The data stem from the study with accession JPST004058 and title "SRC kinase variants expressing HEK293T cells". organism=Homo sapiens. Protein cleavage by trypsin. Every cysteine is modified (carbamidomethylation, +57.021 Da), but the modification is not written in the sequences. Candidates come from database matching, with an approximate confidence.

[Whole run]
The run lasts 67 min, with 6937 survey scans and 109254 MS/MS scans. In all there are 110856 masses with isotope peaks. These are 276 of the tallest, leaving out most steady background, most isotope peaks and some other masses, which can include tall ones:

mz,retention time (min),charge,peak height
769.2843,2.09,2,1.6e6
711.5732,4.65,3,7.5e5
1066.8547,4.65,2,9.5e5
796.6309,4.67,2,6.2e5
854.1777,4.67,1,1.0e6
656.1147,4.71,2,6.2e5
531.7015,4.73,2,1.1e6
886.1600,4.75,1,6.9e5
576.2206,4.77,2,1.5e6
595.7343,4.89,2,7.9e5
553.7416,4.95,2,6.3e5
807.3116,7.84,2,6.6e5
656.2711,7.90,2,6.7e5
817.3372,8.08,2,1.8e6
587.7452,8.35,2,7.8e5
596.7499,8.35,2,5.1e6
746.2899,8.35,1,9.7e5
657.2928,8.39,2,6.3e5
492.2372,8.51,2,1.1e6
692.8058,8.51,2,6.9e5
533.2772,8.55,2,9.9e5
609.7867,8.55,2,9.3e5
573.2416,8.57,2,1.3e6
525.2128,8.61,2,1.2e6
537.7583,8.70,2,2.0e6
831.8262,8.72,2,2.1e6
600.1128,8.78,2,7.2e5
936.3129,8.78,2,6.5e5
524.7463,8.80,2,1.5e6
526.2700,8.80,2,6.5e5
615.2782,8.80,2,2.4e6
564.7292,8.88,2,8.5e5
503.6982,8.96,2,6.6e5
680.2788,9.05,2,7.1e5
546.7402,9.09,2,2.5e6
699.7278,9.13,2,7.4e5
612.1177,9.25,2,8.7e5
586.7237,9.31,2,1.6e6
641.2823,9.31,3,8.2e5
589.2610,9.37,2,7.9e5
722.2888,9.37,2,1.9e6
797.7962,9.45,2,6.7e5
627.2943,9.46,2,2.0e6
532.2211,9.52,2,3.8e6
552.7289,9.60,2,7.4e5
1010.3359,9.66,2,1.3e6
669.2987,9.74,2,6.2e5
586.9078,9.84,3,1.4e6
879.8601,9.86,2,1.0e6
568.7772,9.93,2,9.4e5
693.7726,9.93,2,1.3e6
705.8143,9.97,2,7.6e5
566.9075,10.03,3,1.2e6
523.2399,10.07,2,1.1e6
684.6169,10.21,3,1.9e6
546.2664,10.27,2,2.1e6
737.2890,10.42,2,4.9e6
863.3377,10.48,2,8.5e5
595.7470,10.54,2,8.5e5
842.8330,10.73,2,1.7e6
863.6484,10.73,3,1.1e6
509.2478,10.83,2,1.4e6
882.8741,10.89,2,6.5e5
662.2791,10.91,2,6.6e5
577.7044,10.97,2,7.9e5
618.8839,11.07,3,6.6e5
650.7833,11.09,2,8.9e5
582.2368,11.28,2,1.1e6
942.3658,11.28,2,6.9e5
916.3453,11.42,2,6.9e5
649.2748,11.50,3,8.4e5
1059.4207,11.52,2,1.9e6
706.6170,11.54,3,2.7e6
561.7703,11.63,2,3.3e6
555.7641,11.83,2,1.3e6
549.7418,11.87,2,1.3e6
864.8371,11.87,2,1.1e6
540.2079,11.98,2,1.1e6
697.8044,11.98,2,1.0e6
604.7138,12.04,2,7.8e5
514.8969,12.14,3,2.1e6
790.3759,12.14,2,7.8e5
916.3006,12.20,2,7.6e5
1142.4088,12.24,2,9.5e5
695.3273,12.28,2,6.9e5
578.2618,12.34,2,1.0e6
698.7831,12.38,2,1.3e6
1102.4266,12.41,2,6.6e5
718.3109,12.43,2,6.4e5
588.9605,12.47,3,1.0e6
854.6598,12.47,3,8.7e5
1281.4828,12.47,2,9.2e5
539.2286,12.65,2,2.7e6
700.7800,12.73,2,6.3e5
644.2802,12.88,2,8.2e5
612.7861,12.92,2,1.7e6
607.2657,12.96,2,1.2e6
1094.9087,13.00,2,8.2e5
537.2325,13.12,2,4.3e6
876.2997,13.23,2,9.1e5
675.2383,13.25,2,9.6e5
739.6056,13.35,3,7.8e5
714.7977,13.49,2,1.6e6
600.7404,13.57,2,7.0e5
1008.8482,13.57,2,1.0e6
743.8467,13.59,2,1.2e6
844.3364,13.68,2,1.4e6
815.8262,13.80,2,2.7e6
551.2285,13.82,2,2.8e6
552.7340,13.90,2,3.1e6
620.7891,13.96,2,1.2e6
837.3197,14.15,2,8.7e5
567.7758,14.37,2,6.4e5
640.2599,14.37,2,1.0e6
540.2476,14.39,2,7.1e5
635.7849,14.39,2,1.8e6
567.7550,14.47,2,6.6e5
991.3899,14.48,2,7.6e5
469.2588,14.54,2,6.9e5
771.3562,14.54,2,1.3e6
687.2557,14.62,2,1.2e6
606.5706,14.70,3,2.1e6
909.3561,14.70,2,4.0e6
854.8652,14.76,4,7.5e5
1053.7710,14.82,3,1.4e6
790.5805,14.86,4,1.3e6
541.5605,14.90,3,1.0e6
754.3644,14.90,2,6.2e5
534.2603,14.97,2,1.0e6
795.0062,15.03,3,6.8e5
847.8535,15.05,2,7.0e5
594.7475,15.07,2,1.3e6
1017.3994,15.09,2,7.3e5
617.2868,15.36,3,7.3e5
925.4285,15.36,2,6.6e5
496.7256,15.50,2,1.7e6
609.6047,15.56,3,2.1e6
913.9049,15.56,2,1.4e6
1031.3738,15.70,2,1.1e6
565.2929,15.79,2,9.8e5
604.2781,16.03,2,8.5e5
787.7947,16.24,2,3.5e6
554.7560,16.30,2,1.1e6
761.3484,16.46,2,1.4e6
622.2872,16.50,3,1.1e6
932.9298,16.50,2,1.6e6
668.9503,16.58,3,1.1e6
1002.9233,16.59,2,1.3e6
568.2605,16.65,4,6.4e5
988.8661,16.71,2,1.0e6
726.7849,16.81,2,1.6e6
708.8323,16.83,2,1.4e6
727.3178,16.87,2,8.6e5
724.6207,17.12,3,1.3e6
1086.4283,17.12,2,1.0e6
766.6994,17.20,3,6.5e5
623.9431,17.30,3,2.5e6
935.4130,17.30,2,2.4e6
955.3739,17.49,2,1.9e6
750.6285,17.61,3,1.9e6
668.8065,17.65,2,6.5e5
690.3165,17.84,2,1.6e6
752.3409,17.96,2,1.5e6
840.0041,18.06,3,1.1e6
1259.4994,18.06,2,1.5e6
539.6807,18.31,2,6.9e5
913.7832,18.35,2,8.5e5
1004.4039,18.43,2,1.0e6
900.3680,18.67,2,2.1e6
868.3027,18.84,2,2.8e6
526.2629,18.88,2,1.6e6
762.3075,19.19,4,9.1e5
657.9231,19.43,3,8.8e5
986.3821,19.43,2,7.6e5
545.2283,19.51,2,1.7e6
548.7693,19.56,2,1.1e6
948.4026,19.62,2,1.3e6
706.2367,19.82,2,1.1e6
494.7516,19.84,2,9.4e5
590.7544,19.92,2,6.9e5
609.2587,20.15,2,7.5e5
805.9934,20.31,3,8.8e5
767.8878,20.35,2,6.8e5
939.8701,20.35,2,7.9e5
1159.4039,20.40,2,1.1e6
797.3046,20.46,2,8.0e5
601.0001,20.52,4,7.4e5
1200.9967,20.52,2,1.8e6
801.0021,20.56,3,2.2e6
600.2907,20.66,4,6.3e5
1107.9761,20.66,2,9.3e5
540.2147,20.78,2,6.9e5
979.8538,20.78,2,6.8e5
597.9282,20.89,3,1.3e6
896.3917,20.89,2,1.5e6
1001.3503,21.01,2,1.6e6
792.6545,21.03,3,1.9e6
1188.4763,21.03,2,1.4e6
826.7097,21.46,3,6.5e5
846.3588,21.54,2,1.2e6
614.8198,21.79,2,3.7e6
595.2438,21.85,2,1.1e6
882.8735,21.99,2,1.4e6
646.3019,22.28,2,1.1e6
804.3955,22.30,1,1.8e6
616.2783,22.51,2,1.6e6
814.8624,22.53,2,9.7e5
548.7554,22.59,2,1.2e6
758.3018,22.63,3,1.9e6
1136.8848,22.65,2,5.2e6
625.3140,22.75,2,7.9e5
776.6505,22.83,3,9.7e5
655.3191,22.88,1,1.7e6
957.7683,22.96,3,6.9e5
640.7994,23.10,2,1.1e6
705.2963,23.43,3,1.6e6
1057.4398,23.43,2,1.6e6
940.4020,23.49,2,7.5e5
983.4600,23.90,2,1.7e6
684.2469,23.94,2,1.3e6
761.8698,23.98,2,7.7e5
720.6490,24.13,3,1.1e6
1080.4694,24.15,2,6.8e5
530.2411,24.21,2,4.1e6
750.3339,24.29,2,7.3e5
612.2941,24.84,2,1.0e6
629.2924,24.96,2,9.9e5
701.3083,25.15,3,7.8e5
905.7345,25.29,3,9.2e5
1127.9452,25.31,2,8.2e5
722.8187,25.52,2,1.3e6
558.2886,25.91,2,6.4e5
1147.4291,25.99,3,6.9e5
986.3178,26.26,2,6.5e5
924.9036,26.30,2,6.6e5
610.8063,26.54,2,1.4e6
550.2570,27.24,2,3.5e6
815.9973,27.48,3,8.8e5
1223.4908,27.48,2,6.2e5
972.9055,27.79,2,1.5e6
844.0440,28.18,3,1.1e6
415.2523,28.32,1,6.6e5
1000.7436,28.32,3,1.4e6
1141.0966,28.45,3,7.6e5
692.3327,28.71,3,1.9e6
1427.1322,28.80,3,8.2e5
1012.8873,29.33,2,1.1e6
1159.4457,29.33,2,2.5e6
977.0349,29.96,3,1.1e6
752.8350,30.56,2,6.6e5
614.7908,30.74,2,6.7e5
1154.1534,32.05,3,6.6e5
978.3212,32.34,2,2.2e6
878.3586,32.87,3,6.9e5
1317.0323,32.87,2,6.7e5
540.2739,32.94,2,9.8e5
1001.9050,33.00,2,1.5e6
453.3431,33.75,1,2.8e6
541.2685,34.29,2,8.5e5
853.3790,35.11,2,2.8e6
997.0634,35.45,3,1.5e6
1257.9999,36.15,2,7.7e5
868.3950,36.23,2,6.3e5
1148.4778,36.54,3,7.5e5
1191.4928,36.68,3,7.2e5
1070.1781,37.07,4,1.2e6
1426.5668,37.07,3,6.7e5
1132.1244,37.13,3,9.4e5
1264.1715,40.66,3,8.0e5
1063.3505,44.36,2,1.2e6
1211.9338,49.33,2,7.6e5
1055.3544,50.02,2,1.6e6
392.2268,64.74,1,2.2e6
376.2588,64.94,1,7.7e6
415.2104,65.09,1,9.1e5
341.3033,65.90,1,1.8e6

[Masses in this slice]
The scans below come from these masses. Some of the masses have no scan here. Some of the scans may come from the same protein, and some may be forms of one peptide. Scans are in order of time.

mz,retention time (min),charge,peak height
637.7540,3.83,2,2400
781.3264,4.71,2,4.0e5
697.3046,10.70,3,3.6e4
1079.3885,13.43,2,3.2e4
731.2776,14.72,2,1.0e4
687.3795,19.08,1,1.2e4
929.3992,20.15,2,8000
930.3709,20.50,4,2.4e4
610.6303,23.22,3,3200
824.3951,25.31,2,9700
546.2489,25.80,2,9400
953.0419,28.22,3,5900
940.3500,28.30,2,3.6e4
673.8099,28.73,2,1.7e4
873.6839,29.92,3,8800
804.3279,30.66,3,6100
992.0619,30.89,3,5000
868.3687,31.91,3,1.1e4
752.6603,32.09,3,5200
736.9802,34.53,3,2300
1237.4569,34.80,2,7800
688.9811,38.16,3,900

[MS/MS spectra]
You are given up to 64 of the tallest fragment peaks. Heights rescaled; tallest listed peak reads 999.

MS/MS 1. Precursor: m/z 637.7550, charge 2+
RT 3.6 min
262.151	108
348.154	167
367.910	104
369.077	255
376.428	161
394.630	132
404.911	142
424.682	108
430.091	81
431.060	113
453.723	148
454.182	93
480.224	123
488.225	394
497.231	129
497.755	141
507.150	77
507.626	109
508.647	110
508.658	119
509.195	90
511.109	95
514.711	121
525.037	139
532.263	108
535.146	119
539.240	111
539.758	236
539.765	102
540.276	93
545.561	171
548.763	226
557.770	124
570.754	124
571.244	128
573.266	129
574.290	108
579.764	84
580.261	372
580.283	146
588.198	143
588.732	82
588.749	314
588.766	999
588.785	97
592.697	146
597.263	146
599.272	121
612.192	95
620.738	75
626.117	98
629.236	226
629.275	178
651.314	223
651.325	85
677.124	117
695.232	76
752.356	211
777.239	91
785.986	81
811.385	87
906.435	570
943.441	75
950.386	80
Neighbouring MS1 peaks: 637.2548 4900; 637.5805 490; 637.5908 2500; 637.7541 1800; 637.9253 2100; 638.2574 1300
Likeliest peptide: SNS(ph)PGTASSGSSR
Probability correct: 70%
Alternatives: S(ph)NSPGTASSGSSR (30%)
Same sequence; the site is what is uncertain.
Assignments, assuming the first: 262.151 = y2 | 580.261 = y6 | 651.314 = y7 | 752.356 = y8 | 906.435 = y10 | 453.723 = y10^2 | 369.077 = b3 | 695.232 = b7 | 488.225 = y11-H3PO4^2 | 597.263 = b7-H3PO4 | 588.766 = precursor-H3PO4^2 | 629.236 = precursor-NH3^2

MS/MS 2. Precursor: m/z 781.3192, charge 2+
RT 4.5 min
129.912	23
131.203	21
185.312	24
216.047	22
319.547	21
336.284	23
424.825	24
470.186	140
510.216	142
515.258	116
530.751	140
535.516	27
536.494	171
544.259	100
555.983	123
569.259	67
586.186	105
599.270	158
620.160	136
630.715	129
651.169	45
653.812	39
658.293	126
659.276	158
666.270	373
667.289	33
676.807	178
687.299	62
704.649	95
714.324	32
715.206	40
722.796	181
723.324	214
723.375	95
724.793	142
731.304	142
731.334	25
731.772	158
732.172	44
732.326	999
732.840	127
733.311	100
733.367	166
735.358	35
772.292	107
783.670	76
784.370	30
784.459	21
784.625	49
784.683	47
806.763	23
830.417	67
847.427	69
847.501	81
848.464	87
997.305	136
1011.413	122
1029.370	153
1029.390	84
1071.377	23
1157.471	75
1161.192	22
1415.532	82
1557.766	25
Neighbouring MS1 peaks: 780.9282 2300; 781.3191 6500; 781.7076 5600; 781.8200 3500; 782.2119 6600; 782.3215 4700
Likeliest peptide: TESST(ph)EGKEQEEK
Probability correct: 80%
Alternatives: TESS(ph)TEGKEQEEK (10%)
Same sequence; the site is what is uncertain.
Assignments, assuming the first: 847.427 = y7 | 1157.471 = y9 | 666.270 = y11^2 | 586.186 = b5 | 715.206 = b6 | 1029.370 = b9 | 1415.532 = b12 | 659.276 = b12-H3PO4^2 | 732.326 = precursor-H3PO4^2

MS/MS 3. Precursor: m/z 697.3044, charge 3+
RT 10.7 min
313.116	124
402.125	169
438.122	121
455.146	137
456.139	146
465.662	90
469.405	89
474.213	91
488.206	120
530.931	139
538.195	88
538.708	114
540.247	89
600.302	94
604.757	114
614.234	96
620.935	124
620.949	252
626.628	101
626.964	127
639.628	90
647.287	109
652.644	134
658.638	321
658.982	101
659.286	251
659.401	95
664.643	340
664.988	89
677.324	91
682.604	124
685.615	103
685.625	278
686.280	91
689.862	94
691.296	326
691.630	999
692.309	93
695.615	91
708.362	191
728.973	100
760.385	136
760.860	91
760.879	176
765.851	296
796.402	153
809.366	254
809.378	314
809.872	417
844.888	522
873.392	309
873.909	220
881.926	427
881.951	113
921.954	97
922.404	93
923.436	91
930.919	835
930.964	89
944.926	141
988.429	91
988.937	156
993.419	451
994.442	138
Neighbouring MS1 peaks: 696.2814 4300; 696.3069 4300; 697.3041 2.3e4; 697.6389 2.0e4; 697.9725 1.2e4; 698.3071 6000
Likeliest peptide: NDN(deam)GASGQTS(ph)ESIKKSEEK
Probability correct: 55%
Alternatives: none of these (45%)
Assignments: 765.851 = y13^2 | 809.366 = y14^2 | 844.888 = y15^2 | 873.392 = y16^2 | 930.919 = y17^2 | 988.429 = y18^2 | 659.286 = y18^3 | 402.125 = b4 | 474.213 = y4-H2O | 760.385 = y14-H3PO4^2 | 881.926 = y17-H3PO4^2 | 922.404 = y17-NH3^2 | 455.146 = b5-H2O | 456.139 = b5-NH3 | 664.643 = precursor-H3PO4^3 | 691.296 = precursor-H2O^3 | 691.630 = precursor-NH3^3 | 809.872 = y14^2 M+1 | 988.937 = y18^2 M+1

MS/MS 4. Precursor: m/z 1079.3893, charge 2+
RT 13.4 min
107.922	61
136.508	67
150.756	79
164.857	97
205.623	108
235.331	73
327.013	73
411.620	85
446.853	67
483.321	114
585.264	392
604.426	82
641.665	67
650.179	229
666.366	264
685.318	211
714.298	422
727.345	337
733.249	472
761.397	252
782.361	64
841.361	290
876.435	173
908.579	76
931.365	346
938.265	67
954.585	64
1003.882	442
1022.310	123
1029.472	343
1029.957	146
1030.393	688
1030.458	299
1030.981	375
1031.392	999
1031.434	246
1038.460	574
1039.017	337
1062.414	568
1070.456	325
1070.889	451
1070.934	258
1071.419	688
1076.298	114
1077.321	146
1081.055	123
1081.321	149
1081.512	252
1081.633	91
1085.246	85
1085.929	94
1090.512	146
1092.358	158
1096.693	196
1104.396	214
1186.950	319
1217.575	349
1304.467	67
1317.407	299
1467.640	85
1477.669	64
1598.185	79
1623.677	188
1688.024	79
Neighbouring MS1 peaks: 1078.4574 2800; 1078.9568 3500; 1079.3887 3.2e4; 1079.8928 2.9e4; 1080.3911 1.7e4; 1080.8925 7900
Likeliest peptide: HIVS(ph)NDSSDS(ph)DDESHEPK
Probability correct: 25%
Alternatives: HIVSNDS(ph)SDS(ph)DDESHEPK (10%); HIVS(ph)NDS(ph)SDSDDESHEPK (5%); HIVSNDSS(ph)DS(ph)DDESHEPK (5%); none of these (55%)
Same sequence; the site is what is uncertain.
Assignments, assuming the first: 841.361 = y7 | 1317.407 = b11 | 1104.396 = b10-H3PO4 | 1030.393 = precursor-H3PO4^2 | 1070.889 = precursor-NH3^2

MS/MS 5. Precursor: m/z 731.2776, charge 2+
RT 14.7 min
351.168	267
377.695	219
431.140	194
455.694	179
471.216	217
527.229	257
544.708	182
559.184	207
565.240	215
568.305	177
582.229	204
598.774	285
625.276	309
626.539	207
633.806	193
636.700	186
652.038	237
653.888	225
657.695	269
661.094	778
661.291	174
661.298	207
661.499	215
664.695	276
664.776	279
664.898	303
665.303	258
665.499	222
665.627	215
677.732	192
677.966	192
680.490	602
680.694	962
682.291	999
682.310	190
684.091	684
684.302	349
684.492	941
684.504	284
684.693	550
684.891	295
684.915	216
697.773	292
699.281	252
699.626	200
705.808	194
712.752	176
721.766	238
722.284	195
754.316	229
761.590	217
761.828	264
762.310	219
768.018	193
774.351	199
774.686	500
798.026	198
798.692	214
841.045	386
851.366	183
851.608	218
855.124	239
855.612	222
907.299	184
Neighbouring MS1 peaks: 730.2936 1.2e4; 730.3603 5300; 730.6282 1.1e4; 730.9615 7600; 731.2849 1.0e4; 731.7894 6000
Likeliest peptide: LSHS(ph)MSPDAQDGH
Probability correct: 75%
Alternatives: LSHSMS(ph)PDAQDGH (15%)
Same sequence; the site is what is uncertain.
Assignments, assuming the first: 527.229 = y5 | 582.229 = y11-H3PO4^2 | 625.276 = b6-H3PO4 | 682.291 = precursor-H3PO4^2 | 722.284 = precursor-H2O^2

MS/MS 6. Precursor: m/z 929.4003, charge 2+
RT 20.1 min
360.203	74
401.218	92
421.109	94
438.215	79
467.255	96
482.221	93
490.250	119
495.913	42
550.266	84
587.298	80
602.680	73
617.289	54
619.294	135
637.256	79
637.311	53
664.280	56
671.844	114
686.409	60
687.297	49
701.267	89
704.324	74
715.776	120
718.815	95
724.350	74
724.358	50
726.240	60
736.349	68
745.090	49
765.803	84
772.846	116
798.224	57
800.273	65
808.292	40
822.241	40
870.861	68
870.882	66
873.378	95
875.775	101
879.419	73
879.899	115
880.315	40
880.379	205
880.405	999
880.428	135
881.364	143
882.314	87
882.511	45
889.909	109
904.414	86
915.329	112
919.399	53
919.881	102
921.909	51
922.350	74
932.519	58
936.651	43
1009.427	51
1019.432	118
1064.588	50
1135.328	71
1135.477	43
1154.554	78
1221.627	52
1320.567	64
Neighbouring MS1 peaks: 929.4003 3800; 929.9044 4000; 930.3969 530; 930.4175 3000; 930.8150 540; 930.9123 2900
Likeliest peptide: RS(ph)LTVSDDAESSEPER
Probability correct: 75%
Alternatives: RSLT(ph)VSDDAESSEPER (20%)
Same sequence; the site is what is uncertain.
Assignments, assuming the first: 401.218 = y3 | 617.289 = y5 | 704.324 = y6 | 904.414 = y8 | 1019.432 = y9 | 1320.567 = y12 | 637.311 = b5 | 724.350 = b6 | 687.297 = y6-NH3 | 619.294 = b5-H2O | 880.405 = precursor-H3PO4^2

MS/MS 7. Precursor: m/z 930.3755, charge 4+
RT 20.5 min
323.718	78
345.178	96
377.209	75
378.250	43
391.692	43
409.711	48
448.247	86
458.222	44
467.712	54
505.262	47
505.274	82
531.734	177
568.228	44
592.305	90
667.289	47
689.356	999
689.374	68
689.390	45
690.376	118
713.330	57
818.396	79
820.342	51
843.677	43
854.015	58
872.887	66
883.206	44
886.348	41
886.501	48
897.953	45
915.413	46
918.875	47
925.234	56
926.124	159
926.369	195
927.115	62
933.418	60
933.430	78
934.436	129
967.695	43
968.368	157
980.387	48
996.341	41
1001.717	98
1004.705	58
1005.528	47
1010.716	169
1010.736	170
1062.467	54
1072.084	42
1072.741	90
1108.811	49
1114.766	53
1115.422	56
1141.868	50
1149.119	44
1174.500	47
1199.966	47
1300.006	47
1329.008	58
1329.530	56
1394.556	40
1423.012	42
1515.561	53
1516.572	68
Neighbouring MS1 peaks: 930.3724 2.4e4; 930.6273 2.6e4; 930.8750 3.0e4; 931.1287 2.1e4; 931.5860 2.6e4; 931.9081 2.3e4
Likeliest peptide: SVS(ph)DPVEDKKEQESDEEEEEEEEDEPSGATTR
Probability correct: 30%
Alternatives: SVSDPVEDKKEQES(ph)DEEEEEEEEDEPSGATTR (30%); S(ph)VSDPVEDKKEQESDEEEEEEEEDEPSGATTR (30%)
Same sequence; the site is what is uncertain.
Assignments, assuming the first: 377.209 = y3 | 448.247 = y4 | 505.274 = y5 | 592.305 = y6 | 689.356 = y7 | 345.178 = y7^2 | 818.396 = y8 | 409.711 = y8^2 | 933.430 = y9 | 1062.467 = y10 | 531.734 = y10^2 | 918.875 = y16^2 | 1199.966 = b20^2 | 1329.008 = b22^2 | 886.348 = b22^3 | 967.695 = b24^3 | 1515.561 = b25^2 | 1010.716 = b25^3 | 1072.084 = b27^3 | 1114.766 = b29^3 | 915.413 = y9-H2O | 1174.500 = y11-NH3 | 926.124 = precursor-NH3^4 | 926.369 = precursor-NH3^4 M+1

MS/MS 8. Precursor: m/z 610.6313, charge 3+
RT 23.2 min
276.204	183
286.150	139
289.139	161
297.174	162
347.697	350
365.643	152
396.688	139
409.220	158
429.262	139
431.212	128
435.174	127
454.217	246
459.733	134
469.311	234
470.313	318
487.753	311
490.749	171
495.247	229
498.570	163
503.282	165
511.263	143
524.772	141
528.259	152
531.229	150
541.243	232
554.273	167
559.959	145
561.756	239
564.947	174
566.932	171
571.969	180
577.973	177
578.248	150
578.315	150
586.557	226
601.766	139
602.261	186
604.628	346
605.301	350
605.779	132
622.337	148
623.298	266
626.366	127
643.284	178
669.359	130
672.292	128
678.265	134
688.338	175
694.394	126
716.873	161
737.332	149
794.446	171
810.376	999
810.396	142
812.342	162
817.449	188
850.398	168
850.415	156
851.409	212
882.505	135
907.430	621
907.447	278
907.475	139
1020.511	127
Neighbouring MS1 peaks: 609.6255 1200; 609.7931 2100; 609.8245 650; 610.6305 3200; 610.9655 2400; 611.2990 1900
Likeliest peptide: LGEHGQLDGLSSS(ph)PPKK
Probability correct: 35%
Alternatives: none of these (65%)
Assignments: 469.311 = y4 | 810.376 = y7 | 490.749 = y9^2 | 850.398 = b8 | 907.430 = b9 | 454.217 = b9^2 | 1020.511 = b10 | 554.273 = b11^2 | 396.688 = y7-H2O^2 | 882.505 = y9-H3PO4 | 688.338 = y13-H2O^2 | 716.873 = y14-H3PO4^2 | 672.292 = b13-H2O^2 | 577.973 = precursor-H3PO4^3 | 604.628 = precursor-H2O^3

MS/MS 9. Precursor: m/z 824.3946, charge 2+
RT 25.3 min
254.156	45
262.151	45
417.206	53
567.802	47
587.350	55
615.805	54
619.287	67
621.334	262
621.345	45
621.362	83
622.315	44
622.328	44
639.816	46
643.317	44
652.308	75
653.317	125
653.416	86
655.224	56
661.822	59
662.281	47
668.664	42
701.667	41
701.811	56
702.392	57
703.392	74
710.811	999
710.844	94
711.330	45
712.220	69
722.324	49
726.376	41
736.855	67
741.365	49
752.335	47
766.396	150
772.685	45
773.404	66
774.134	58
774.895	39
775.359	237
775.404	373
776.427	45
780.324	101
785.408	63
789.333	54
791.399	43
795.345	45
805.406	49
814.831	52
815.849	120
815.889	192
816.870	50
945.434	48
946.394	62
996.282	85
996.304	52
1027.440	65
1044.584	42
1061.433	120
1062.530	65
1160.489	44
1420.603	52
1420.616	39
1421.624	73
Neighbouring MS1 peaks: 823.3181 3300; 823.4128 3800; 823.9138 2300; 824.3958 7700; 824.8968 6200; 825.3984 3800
Likeliest peptide: VKPYVN(deam)GTS(ph)PVYSR
Probability correct: 70%
Alternatives: none of these (30%)
Assignments: 262.151 = y2 | 621.334 = y5 | 946.394 = y8 | 1061.433 = y9 | 1160.489 = y10 | 662.281 = y11^2 | 1420.616 = y12 | 710.811 = y12^2 | 587.350 = b5 | 702.392 = b6 | 1027.440 = b9 | 791.399 = y7-H3PO4 | 1062.530 = y10-H3PO4 | 661.822 = y12-H3PO4^2 | 701.811 = y12-H2O^2 | 775.404 = precursor-H3PO4^2 | 815.889 = precursor-NH3^2

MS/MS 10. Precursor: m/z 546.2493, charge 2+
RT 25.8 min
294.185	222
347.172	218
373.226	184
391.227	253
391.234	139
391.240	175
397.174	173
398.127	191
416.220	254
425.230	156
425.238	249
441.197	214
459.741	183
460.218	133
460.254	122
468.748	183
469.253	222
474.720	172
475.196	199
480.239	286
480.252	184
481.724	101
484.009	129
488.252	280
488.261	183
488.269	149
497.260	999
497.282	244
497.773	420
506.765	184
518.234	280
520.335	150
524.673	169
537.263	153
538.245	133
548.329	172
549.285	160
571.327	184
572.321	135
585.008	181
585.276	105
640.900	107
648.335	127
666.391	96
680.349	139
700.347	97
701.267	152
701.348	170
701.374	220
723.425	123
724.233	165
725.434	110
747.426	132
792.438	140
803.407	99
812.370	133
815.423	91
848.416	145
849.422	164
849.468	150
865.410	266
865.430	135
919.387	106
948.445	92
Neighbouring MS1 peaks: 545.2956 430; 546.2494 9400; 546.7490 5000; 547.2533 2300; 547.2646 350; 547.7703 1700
Likeliest peptide: GSGS(ph)GFKPFK
Probability correct: 90%
Alternatives: GS(ph)GSGFKPFK (5%)
Same sequence; the site is what is uncertain.
Assignments, assuming the first: 294.185 = y2 | 391.234 = y3 | 666.391 = y5 | 723.425 = y6 | 701.267 = b7 | 373.226 = y3-H2O | 792.438 = y7-H3PO4 | 849.468 = y8-H3PO4 | 425.238 = y8-H3PO4^2 | 468.748 = y9-H3PO4^2 | 475.196 = b6-H3PO4 | 700.347 = b8-H3PO4 | 497.260 = precursor-H3PO4^2

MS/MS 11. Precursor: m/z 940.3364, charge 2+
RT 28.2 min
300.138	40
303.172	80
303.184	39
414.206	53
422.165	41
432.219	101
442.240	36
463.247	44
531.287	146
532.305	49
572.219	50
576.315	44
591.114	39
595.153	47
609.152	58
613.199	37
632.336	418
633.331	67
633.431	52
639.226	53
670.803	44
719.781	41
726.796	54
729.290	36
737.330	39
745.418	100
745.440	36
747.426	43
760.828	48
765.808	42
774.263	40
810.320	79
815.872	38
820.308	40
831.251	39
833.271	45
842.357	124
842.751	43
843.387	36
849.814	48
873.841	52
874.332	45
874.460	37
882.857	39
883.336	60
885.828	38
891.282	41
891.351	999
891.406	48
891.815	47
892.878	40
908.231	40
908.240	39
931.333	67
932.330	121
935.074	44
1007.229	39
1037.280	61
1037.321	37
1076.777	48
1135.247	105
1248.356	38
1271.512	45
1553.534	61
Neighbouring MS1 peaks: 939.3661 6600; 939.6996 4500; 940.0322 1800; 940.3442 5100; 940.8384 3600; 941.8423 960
Likeliest peptide: YYS(ph)DS(ph)DDELTVEQR
Probability correct: 80%
Alternatives: Y(ph)YSDS(ph)DDELTVEQR (15%)
Same sequence; the site is what is uncertain.
Assignments, assuming the first: 432.219 = y3 | 531.287 = y4 | 632.336 = y5 | 745.418 = y6 | 874.460 = y7 | 1271.512 = y10 | 1553.534 = y12 | 609.152 = b4 | 1135.247 = b8 | 414.206 = y3-H2O | 908.231 = b7-H3PO4 | 1037.280 = b8-H3PO4 | 891.351 = precursor-H3PO4^2 | 931.333 = precursor-H2O^2

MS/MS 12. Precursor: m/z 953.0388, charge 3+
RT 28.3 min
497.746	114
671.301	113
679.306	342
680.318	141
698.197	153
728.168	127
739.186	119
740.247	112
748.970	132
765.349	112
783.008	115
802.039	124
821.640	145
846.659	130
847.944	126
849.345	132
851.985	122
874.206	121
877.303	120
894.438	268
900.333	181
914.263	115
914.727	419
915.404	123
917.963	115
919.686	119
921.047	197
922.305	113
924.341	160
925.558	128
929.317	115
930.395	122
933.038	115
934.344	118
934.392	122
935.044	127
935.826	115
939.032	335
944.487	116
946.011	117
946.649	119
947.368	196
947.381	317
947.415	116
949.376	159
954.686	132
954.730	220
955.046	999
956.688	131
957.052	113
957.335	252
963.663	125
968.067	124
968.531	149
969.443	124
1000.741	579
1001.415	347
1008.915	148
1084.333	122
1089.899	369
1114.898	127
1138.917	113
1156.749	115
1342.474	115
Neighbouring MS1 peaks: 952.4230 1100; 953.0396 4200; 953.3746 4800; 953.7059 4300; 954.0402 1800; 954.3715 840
Likeliest peptide: DTS(ph)ENADGQSDENKDDYTIPDEYR
Probability correct: 25%
Alternatives: DTSENADGQSDENKDDYT(ph)IPDEYR (15%); DT(ph)SENADGQSDENKDDYTIPDEYR (10%); none of these (50%)
Same sequence; the site is what is uncertain.
Assignments, assuming the first: 679.306 = y5 | 930.395 = y15^2 | 698.197 = b6 | 1089.899 = b19^2 | 900.333 = b9-H3PO4 | 947.368 = precursor-NH3^3

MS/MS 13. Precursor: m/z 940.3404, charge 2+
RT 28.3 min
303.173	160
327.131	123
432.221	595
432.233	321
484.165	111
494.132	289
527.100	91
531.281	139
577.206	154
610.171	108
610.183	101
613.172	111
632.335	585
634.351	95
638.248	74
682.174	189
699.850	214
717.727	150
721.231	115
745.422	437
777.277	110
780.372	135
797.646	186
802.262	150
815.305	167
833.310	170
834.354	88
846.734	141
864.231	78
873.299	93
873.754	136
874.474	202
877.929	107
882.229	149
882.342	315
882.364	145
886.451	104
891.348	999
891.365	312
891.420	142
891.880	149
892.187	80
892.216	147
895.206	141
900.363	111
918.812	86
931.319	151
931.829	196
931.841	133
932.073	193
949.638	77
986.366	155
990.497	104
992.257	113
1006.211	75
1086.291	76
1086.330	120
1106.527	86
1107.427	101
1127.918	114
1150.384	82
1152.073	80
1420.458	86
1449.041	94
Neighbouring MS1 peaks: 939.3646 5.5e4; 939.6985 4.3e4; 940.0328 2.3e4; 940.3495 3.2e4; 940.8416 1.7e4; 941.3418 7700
Likeliest peptide: YYS(ph)DS(ph)DDELTVEQR
Probability correct: 80%
Alternatives: Y(ph)YSDS(ph)DDELTVEQR (10%)
Same sequence; the site is what is uncertain.
Assignments, assuming the first: 303.173 = y2 | 432.221 = y3 | 531.281 = y4 | 632.335 = y5 | 745.422 = y6 | 874.474 = y7 | 777.277 = y12^2 | 327.131 = b2 | 494.132 = b3 | 1006.211 = b7 | 891.348 = precursor-H3PO4^2 | 931.319 = precursor-H2O^2 | 931.829 = precursor-NH3^2 | 527.100 = internal S(ph)DDE

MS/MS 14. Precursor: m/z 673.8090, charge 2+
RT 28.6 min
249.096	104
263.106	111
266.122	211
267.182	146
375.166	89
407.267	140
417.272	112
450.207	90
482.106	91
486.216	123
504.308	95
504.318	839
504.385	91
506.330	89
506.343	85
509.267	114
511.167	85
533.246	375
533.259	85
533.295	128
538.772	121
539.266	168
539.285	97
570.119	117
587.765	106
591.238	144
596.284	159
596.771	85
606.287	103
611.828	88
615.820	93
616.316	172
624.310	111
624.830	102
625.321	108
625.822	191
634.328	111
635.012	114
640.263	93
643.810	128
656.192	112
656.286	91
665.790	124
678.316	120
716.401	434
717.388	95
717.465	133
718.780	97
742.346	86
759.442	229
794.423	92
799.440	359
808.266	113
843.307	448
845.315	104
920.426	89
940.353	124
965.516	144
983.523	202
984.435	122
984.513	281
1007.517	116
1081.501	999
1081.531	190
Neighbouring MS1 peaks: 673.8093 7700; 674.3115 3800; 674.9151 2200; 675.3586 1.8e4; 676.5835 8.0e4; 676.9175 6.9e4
Likeliest peptide: HQPST(ph)PDPFLK
Probability correct: 95%
Alternatives: n/a
Assignments: 407.267 = y3 | 504.318 = y4 | 716.401 = y6 | 984.435 = y8 | 1081.501 = y9 | 266.122 = b2 | 450.207 = b4 | 843.307 = b7 | 940.353 = b8 | 799.440 = y7-H3PO4 | 983.523 = y9-H3PO4 | 596.284 = y10-H2O^2 | 596.771 = y10-NH3^2 | 249.096 = b2-NH3 | 533.246 = b5-H3PO4 | 624.830 = precursor-H3PO4^2

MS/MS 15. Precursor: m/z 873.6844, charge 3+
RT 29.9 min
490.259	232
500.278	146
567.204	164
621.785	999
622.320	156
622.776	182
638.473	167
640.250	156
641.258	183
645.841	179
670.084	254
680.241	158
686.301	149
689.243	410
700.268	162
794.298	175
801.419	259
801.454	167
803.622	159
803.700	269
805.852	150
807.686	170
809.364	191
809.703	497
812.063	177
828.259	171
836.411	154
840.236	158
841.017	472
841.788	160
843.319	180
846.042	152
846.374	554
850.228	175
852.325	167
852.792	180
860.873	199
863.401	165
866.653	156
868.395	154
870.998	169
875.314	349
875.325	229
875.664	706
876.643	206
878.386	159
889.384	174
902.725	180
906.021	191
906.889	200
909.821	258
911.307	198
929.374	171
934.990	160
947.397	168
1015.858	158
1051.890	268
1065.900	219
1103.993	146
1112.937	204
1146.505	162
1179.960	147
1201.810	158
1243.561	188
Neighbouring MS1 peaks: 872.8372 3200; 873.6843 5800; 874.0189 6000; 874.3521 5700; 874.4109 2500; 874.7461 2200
Likeliest peptide: KQHYLS(ph)S(ph)EDEPDDNPDVLDSR
Probability correct: 45%
Alternatives: KQHY(ph)LS(ph)SEDEPDDNPDVLDSR (25%); KQHY(ph)LSS(ph)EDEPDDNPDVLDSR (20%)
Same sequence; the site is what is uncertain.
Assignments, assuming the first: 490.259 = y4 | 801.419 = y7 | 621.785 = y11^2 | 686.301 = y12^2 | 567.204 = b8^2 | 689.243 = b10^2 | 852.792 = b13^2 | 909.821 = b14^2 | 1015.858 = b16^2 | 640.250 = b10-H3PO4^2 | 680.241 = b10-H2O^2 | 1112.937 = b18-H2O^2 | 841.017 = precursor-H3PO4^3

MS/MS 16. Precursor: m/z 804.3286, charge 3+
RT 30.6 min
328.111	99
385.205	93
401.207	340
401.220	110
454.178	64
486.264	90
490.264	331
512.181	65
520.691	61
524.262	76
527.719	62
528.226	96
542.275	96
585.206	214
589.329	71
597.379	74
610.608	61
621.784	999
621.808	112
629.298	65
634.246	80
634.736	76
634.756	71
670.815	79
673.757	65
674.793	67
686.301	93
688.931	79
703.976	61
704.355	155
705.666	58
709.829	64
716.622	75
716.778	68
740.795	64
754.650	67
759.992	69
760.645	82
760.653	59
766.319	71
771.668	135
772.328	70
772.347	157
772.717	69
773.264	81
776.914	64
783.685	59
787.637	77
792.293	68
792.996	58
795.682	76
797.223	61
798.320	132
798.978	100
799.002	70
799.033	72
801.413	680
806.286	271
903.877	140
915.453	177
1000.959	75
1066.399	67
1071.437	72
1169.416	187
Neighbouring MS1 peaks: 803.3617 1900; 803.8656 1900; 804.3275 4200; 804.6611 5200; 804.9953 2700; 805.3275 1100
Likeliest peptide: QHYLSS(ph)EDEPDDNPDVLDSR
Probability correct: 50%
Alternatives: QHYLS(ph)SEDEPDDNPDVLDSR (40%)
Same sequence; the site is what is uncertain.
Assignments, assuming the first: 490.264 = y4 | 589.329 = y5 | 704.355 = y6 | 801.413 = y7 | 401.207 = y7^2 | 915.453 = y8 | 621.784 = y11^2 | 686.301 = y12^2 | 542.275 = b4 | 629.298 = b5 | 520.691 = b8^2 | 1169.416 = b9 | 585.206 = b9^2 | 524.262 = b4-H2O | 454.178 = b7-H2O^2 | 512.181 = b8-NH3^2 | 1071.437 = b9-H3PO4 | 1066.399 = b18-H2O^2 | 771.668 = precursor-H3PO4^3 | 798.320 = precursor-H2O^3 | 328.111 = internal PDD

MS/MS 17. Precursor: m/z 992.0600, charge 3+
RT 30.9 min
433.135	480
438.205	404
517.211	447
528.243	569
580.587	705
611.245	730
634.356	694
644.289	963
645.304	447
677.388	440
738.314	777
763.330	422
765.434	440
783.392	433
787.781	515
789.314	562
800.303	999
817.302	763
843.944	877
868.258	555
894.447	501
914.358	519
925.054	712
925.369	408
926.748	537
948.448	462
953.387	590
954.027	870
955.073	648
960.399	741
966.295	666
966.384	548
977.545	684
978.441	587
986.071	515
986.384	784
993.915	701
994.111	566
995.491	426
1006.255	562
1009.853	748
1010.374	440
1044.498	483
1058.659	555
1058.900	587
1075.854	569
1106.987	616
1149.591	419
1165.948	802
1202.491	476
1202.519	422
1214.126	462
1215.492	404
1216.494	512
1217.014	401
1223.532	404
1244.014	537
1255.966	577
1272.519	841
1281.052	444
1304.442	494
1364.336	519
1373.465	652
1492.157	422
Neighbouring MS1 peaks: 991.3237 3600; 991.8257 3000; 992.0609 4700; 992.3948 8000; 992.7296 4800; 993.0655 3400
Likeliest peptide: no confident match

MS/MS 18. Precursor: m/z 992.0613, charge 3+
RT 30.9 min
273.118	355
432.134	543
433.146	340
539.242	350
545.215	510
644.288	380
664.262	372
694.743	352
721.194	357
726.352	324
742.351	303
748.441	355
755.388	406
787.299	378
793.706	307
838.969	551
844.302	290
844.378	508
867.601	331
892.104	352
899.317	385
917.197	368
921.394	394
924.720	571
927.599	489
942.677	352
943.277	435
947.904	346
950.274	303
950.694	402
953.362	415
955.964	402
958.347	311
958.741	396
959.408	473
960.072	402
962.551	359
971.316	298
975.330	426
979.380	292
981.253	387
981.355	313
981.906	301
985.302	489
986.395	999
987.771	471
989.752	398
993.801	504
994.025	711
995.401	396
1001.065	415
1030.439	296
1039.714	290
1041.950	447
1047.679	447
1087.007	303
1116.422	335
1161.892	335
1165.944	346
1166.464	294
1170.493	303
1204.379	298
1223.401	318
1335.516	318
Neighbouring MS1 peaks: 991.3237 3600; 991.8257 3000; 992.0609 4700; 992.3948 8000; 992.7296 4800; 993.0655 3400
Likeliest peptide: not identified

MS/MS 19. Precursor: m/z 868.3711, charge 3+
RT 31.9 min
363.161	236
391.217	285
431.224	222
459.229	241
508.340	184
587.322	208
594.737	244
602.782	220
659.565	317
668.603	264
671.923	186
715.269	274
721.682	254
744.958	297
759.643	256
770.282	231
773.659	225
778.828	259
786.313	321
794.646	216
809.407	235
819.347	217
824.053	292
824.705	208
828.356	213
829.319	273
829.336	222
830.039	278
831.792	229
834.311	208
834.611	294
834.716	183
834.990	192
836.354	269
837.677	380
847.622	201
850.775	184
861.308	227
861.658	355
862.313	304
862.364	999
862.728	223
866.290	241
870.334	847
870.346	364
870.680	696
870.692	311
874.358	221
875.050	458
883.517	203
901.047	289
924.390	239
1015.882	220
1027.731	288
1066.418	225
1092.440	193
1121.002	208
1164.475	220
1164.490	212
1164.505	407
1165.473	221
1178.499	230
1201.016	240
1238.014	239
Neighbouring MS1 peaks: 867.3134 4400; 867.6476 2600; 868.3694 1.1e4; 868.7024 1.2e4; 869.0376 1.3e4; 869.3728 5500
Likeliest peptide: QFSIQAEDERESTDDES(ph)NPLGR
Probability correct: 40%
Alternatives: QFSIQAEDERES(ph)TDDESNPLGR (10%); QFSIQAEDEREST(ph)DDESNPLGR (5%); none of these (45%)
Same sequence; the site is what is uncertain.
Assignments, assuming the first: 1164.490 = y20^2 | 1238.014 = y21^2 | 363.161 = b3 | 602.782 = b10^2 | 1165.473 = y10-H2O | 459.229 = b4-NH3 | 1015.882 = b17-NH3^2 | 862.364 = precursor-H2O^3

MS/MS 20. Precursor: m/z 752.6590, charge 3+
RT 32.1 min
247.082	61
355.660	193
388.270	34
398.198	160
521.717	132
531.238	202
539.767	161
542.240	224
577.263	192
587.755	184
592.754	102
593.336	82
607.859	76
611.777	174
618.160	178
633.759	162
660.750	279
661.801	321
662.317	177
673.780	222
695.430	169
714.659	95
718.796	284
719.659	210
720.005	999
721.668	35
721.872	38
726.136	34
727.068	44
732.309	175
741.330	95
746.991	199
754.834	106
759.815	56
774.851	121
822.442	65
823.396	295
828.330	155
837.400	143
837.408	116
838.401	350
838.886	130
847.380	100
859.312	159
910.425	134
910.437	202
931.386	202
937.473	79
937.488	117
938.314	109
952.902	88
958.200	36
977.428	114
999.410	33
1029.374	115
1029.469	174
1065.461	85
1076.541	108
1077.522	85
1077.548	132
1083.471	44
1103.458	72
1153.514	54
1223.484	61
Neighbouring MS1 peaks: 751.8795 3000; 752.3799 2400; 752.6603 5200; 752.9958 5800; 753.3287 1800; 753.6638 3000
Likeliest peptide: KHEADELSGDAS(ph)VEDDAFIK
Probability correct: 90%
Alternatives: n/a
Assignments: 593.336 = y5 | 837.400 = y7 | 1103.458 = y9 | 587.755 = y10^2 | 673.780 = y12^2 | 931.386 = y17^2 | 355.660 = b6^2 | 823.396 = b7 | 910.425 = b8 | 1153.514 = b11 | 577.263 = b11^2 | 660.750 = b12^2 | 1076.541 = y10-H3PO4 | 1065.461 = b10-NH3 | 611.777 = b12-H3PO4^2 | 720.005 = precursor-H3PO4^3 | 746.991 = precursor-NH3^3 | 1077.548 = y10-H3PO4 M+1

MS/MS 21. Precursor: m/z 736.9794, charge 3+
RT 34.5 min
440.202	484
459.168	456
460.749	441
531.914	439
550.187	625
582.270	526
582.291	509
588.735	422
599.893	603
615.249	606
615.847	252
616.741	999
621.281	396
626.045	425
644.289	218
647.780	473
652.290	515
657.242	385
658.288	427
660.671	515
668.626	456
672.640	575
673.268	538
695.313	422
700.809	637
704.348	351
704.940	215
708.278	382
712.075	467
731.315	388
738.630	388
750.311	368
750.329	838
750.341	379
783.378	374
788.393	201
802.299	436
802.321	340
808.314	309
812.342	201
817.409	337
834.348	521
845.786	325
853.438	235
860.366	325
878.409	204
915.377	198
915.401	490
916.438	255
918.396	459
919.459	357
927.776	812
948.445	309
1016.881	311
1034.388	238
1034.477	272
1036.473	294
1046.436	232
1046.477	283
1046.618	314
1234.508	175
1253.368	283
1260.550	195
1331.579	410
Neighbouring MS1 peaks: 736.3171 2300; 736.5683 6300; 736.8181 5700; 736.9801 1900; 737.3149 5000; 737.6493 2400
Likeliest peptide: RTS(ph)T(ph)PVIMEGVQEETDTR
Probability correct: 65%
Alternatives: RT(ph)ST(ph)PVIMEGVQEETDTR (20%); RT(ph)S(ph)TPVIMEGVQEETDTR (10%)
Same sequence; the site is what is uncertain.
Assignments, assuming the first: 621.281 = y5 | 750.329 = y6 | 1034.477 = y9 | 582.270 = y10^2 | 647.780 = y11^2 | 802.299 = b6 | 915.377 = b7 | 616.741 = b10^2 | 860.366 = y7-H2O | 695.313 = y12-H2O^2 | 817.409 = b7-H3PO4 | 948.445 = b8-H3PO4 | 918.396 = b16-H3PO4^2 | 731.315 = precursor-NH3^3

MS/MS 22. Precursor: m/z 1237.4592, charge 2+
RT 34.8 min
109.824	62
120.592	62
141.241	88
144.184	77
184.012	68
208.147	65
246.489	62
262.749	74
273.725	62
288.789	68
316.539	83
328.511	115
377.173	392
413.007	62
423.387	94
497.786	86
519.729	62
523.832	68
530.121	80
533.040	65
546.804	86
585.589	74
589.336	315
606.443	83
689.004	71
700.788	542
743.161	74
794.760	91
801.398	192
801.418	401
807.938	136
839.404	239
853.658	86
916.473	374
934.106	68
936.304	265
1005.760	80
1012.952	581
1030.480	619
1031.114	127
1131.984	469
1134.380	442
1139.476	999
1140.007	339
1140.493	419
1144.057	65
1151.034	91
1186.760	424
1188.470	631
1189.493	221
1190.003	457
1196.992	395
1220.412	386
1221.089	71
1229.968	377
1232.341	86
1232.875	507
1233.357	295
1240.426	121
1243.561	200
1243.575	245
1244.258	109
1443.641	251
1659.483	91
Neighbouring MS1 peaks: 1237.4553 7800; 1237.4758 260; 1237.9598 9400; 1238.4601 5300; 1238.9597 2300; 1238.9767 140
Likeliest peptide: (pyro)-QHY(ph)LS(ph)SEDEPDDNPDVLDSR
Probability correct: 45%
Alternatives: (pyro)-QHY(ph)LSS(ph)EDEPDDNPDVLDSR (25%); (pyro)-QHYLS(ph)S(ph)EDEPDDNPDVLDSR (20%)
Same sequence; the site is what is uncertain.
Assignments, assuming the first: 377.173 = y3 | 589.336 = y5 | 801.418 = y7 | 1030.480 = y9 | 1232.341 = b9 | 1134.380 = b9-H3PO4 | 1188.470 = precursor-H3PO4^2

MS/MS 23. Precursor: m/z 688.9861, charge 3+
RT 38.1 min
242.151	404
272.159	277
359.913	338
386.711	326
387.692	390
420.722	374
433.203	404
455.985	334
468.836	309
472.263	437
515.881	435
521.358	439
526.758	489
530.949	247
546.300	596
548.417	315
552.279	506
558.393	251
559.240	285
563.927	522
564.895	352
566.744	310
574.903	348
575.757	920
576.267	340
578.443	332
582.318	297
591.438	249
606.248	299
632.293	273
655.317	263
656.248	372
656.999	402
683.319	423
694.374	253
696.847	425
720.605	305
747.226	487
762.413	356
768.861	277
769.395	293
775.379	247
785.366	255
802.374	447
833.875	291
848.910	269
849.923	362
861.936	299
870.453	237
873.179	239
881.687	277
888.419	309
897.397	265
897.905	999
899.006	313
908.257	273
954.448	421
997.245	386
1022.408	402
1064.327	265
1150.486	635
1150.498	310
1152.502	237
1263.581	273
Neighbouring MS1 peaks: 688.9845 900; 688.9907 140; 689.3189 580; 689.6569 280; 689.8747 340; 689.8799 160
Likeliest peptide: ASIQECILPDS(ph)PLYHNK
Probability correct: 65%
Alternatives: ASIQECILPDSPLY(ph)HNK (20%)
Same sequence; the site is what is uncertain.
Assignments, assuming the first: 1150.498 = y9 | 575.757 = y9^2 | 1263.581 = y10 | 632.293 = y10^2 | 768.861 = y12^2 | 897.397 = y14^2 | 272.159 = b3 | 802.374 = b7 | 420.722 = y7-H3PO4^2 | 526.758 = y9-H3PO4^2 | 566.744 = y9-H2O^2 | 683.319 = precursor-NH3^3

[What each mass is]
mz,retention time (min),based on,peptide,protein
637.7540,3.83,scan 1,SNS(ph)PGTASSGSSR (site uncertain),ZC2HC1A
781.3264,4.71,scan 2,TESST(ph)EGKEQEEK (site uncertain),MATR3
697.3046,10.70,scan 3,NDN(deam)GASGQTS(ph)ESIKKSEEK (uncertain),"SLTM, if the peptide is right"
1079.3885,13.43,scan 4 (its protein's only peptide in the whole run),HIVS(ph)NDSSDS(ph)DDESHEPK (only a guess),"PLA2G4A, if the peptide is right (rests on one peptide)"
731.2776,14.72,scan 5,LSHS(ph)MSPDAQDGH (site uncertain),COBLL1
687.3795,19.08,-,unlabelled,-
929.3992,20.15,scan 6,RS(ph)LTVSDDAESSEPER (site uncertain),BOD1L1
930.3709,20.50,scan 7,SVS(ph)DPVEDKKEQESDEEEEEEEEDEPSGATTR (site uncertain),BOD1L1
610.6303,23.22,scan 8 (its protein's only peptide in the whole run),LGEHGQLDGLSSS(ph)PPKK (only a guess),"UBXN7, if the peptide is right (rests on one peptide)"
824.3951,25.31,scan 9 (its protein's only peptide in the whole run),VKPYVN(deam)GTS(ph)PVYSR (uncertain),"IBTK, if the peptide is right (rests on one peptide)"
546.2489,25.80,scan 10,GSGS(ph)GFKPFK (site uncertain),SLTM
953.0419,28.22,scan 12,DTS(ph)ENADGQSDENKDDYTIPDEYR (only a guess),"MATR3, if the peptide is right"
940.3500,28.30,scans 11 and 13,YYS(ph)DS(ph)DDELTVEQR (site uncertain),BOD1L1
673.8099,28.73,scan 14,HQPST(ph)PDPFLK,KMT2D
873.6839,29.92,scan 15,KQHYLS(ph)S(ph)EDEPDDNPDVLDSR (site uncertain),BOD1L1
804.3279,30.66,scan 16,QHYLSS(ph)EDEPDDNPDVLDSR (site uncertain),BOD1L1
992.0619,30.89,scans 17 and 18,unlabelled,-
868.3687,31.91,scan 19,QFSIQAEDERESTDDES(ph)NPLGR (only a guess),"TRIP12, if the peptide is right"
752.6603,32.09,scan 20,KHEADELSGDAS(ph)VEDDAFIK,SLTM
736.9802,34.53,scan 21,RTS(ph)T(ph)PVIMEGVQEETDTR (site uncertain),BOD1L1
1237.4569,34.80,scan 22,(pyro)-QHY(ph)LS(ph)SEDEPDDNPDVLDSR (site uncertain),BOD1L1
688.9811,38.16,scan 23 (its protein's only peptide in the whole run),ASIQECILPDS(ph)PLYHNK (site uncertain),SMPD4 (rests on one peptide)

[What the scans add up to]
- Scans 6, 7, 11, 13, 15, 16, 21 and 22: 6 peptides of Biorientation of chromosomes in cell division protein 1-like 1 (BOD1L1, Q8NFC6). These scans cover residues 480-493, 657-674, 2774-2794, 2953-2968 and 2973-3004 of its 3051 residues.
- Scans 10 and 20: 2 peptides of SAFB-like transcription modulator (SLTM, Q9NWH9). These scans cover residues 86-105 and 1018-1027 of its 1034 residues. Scan 3 may belong here too.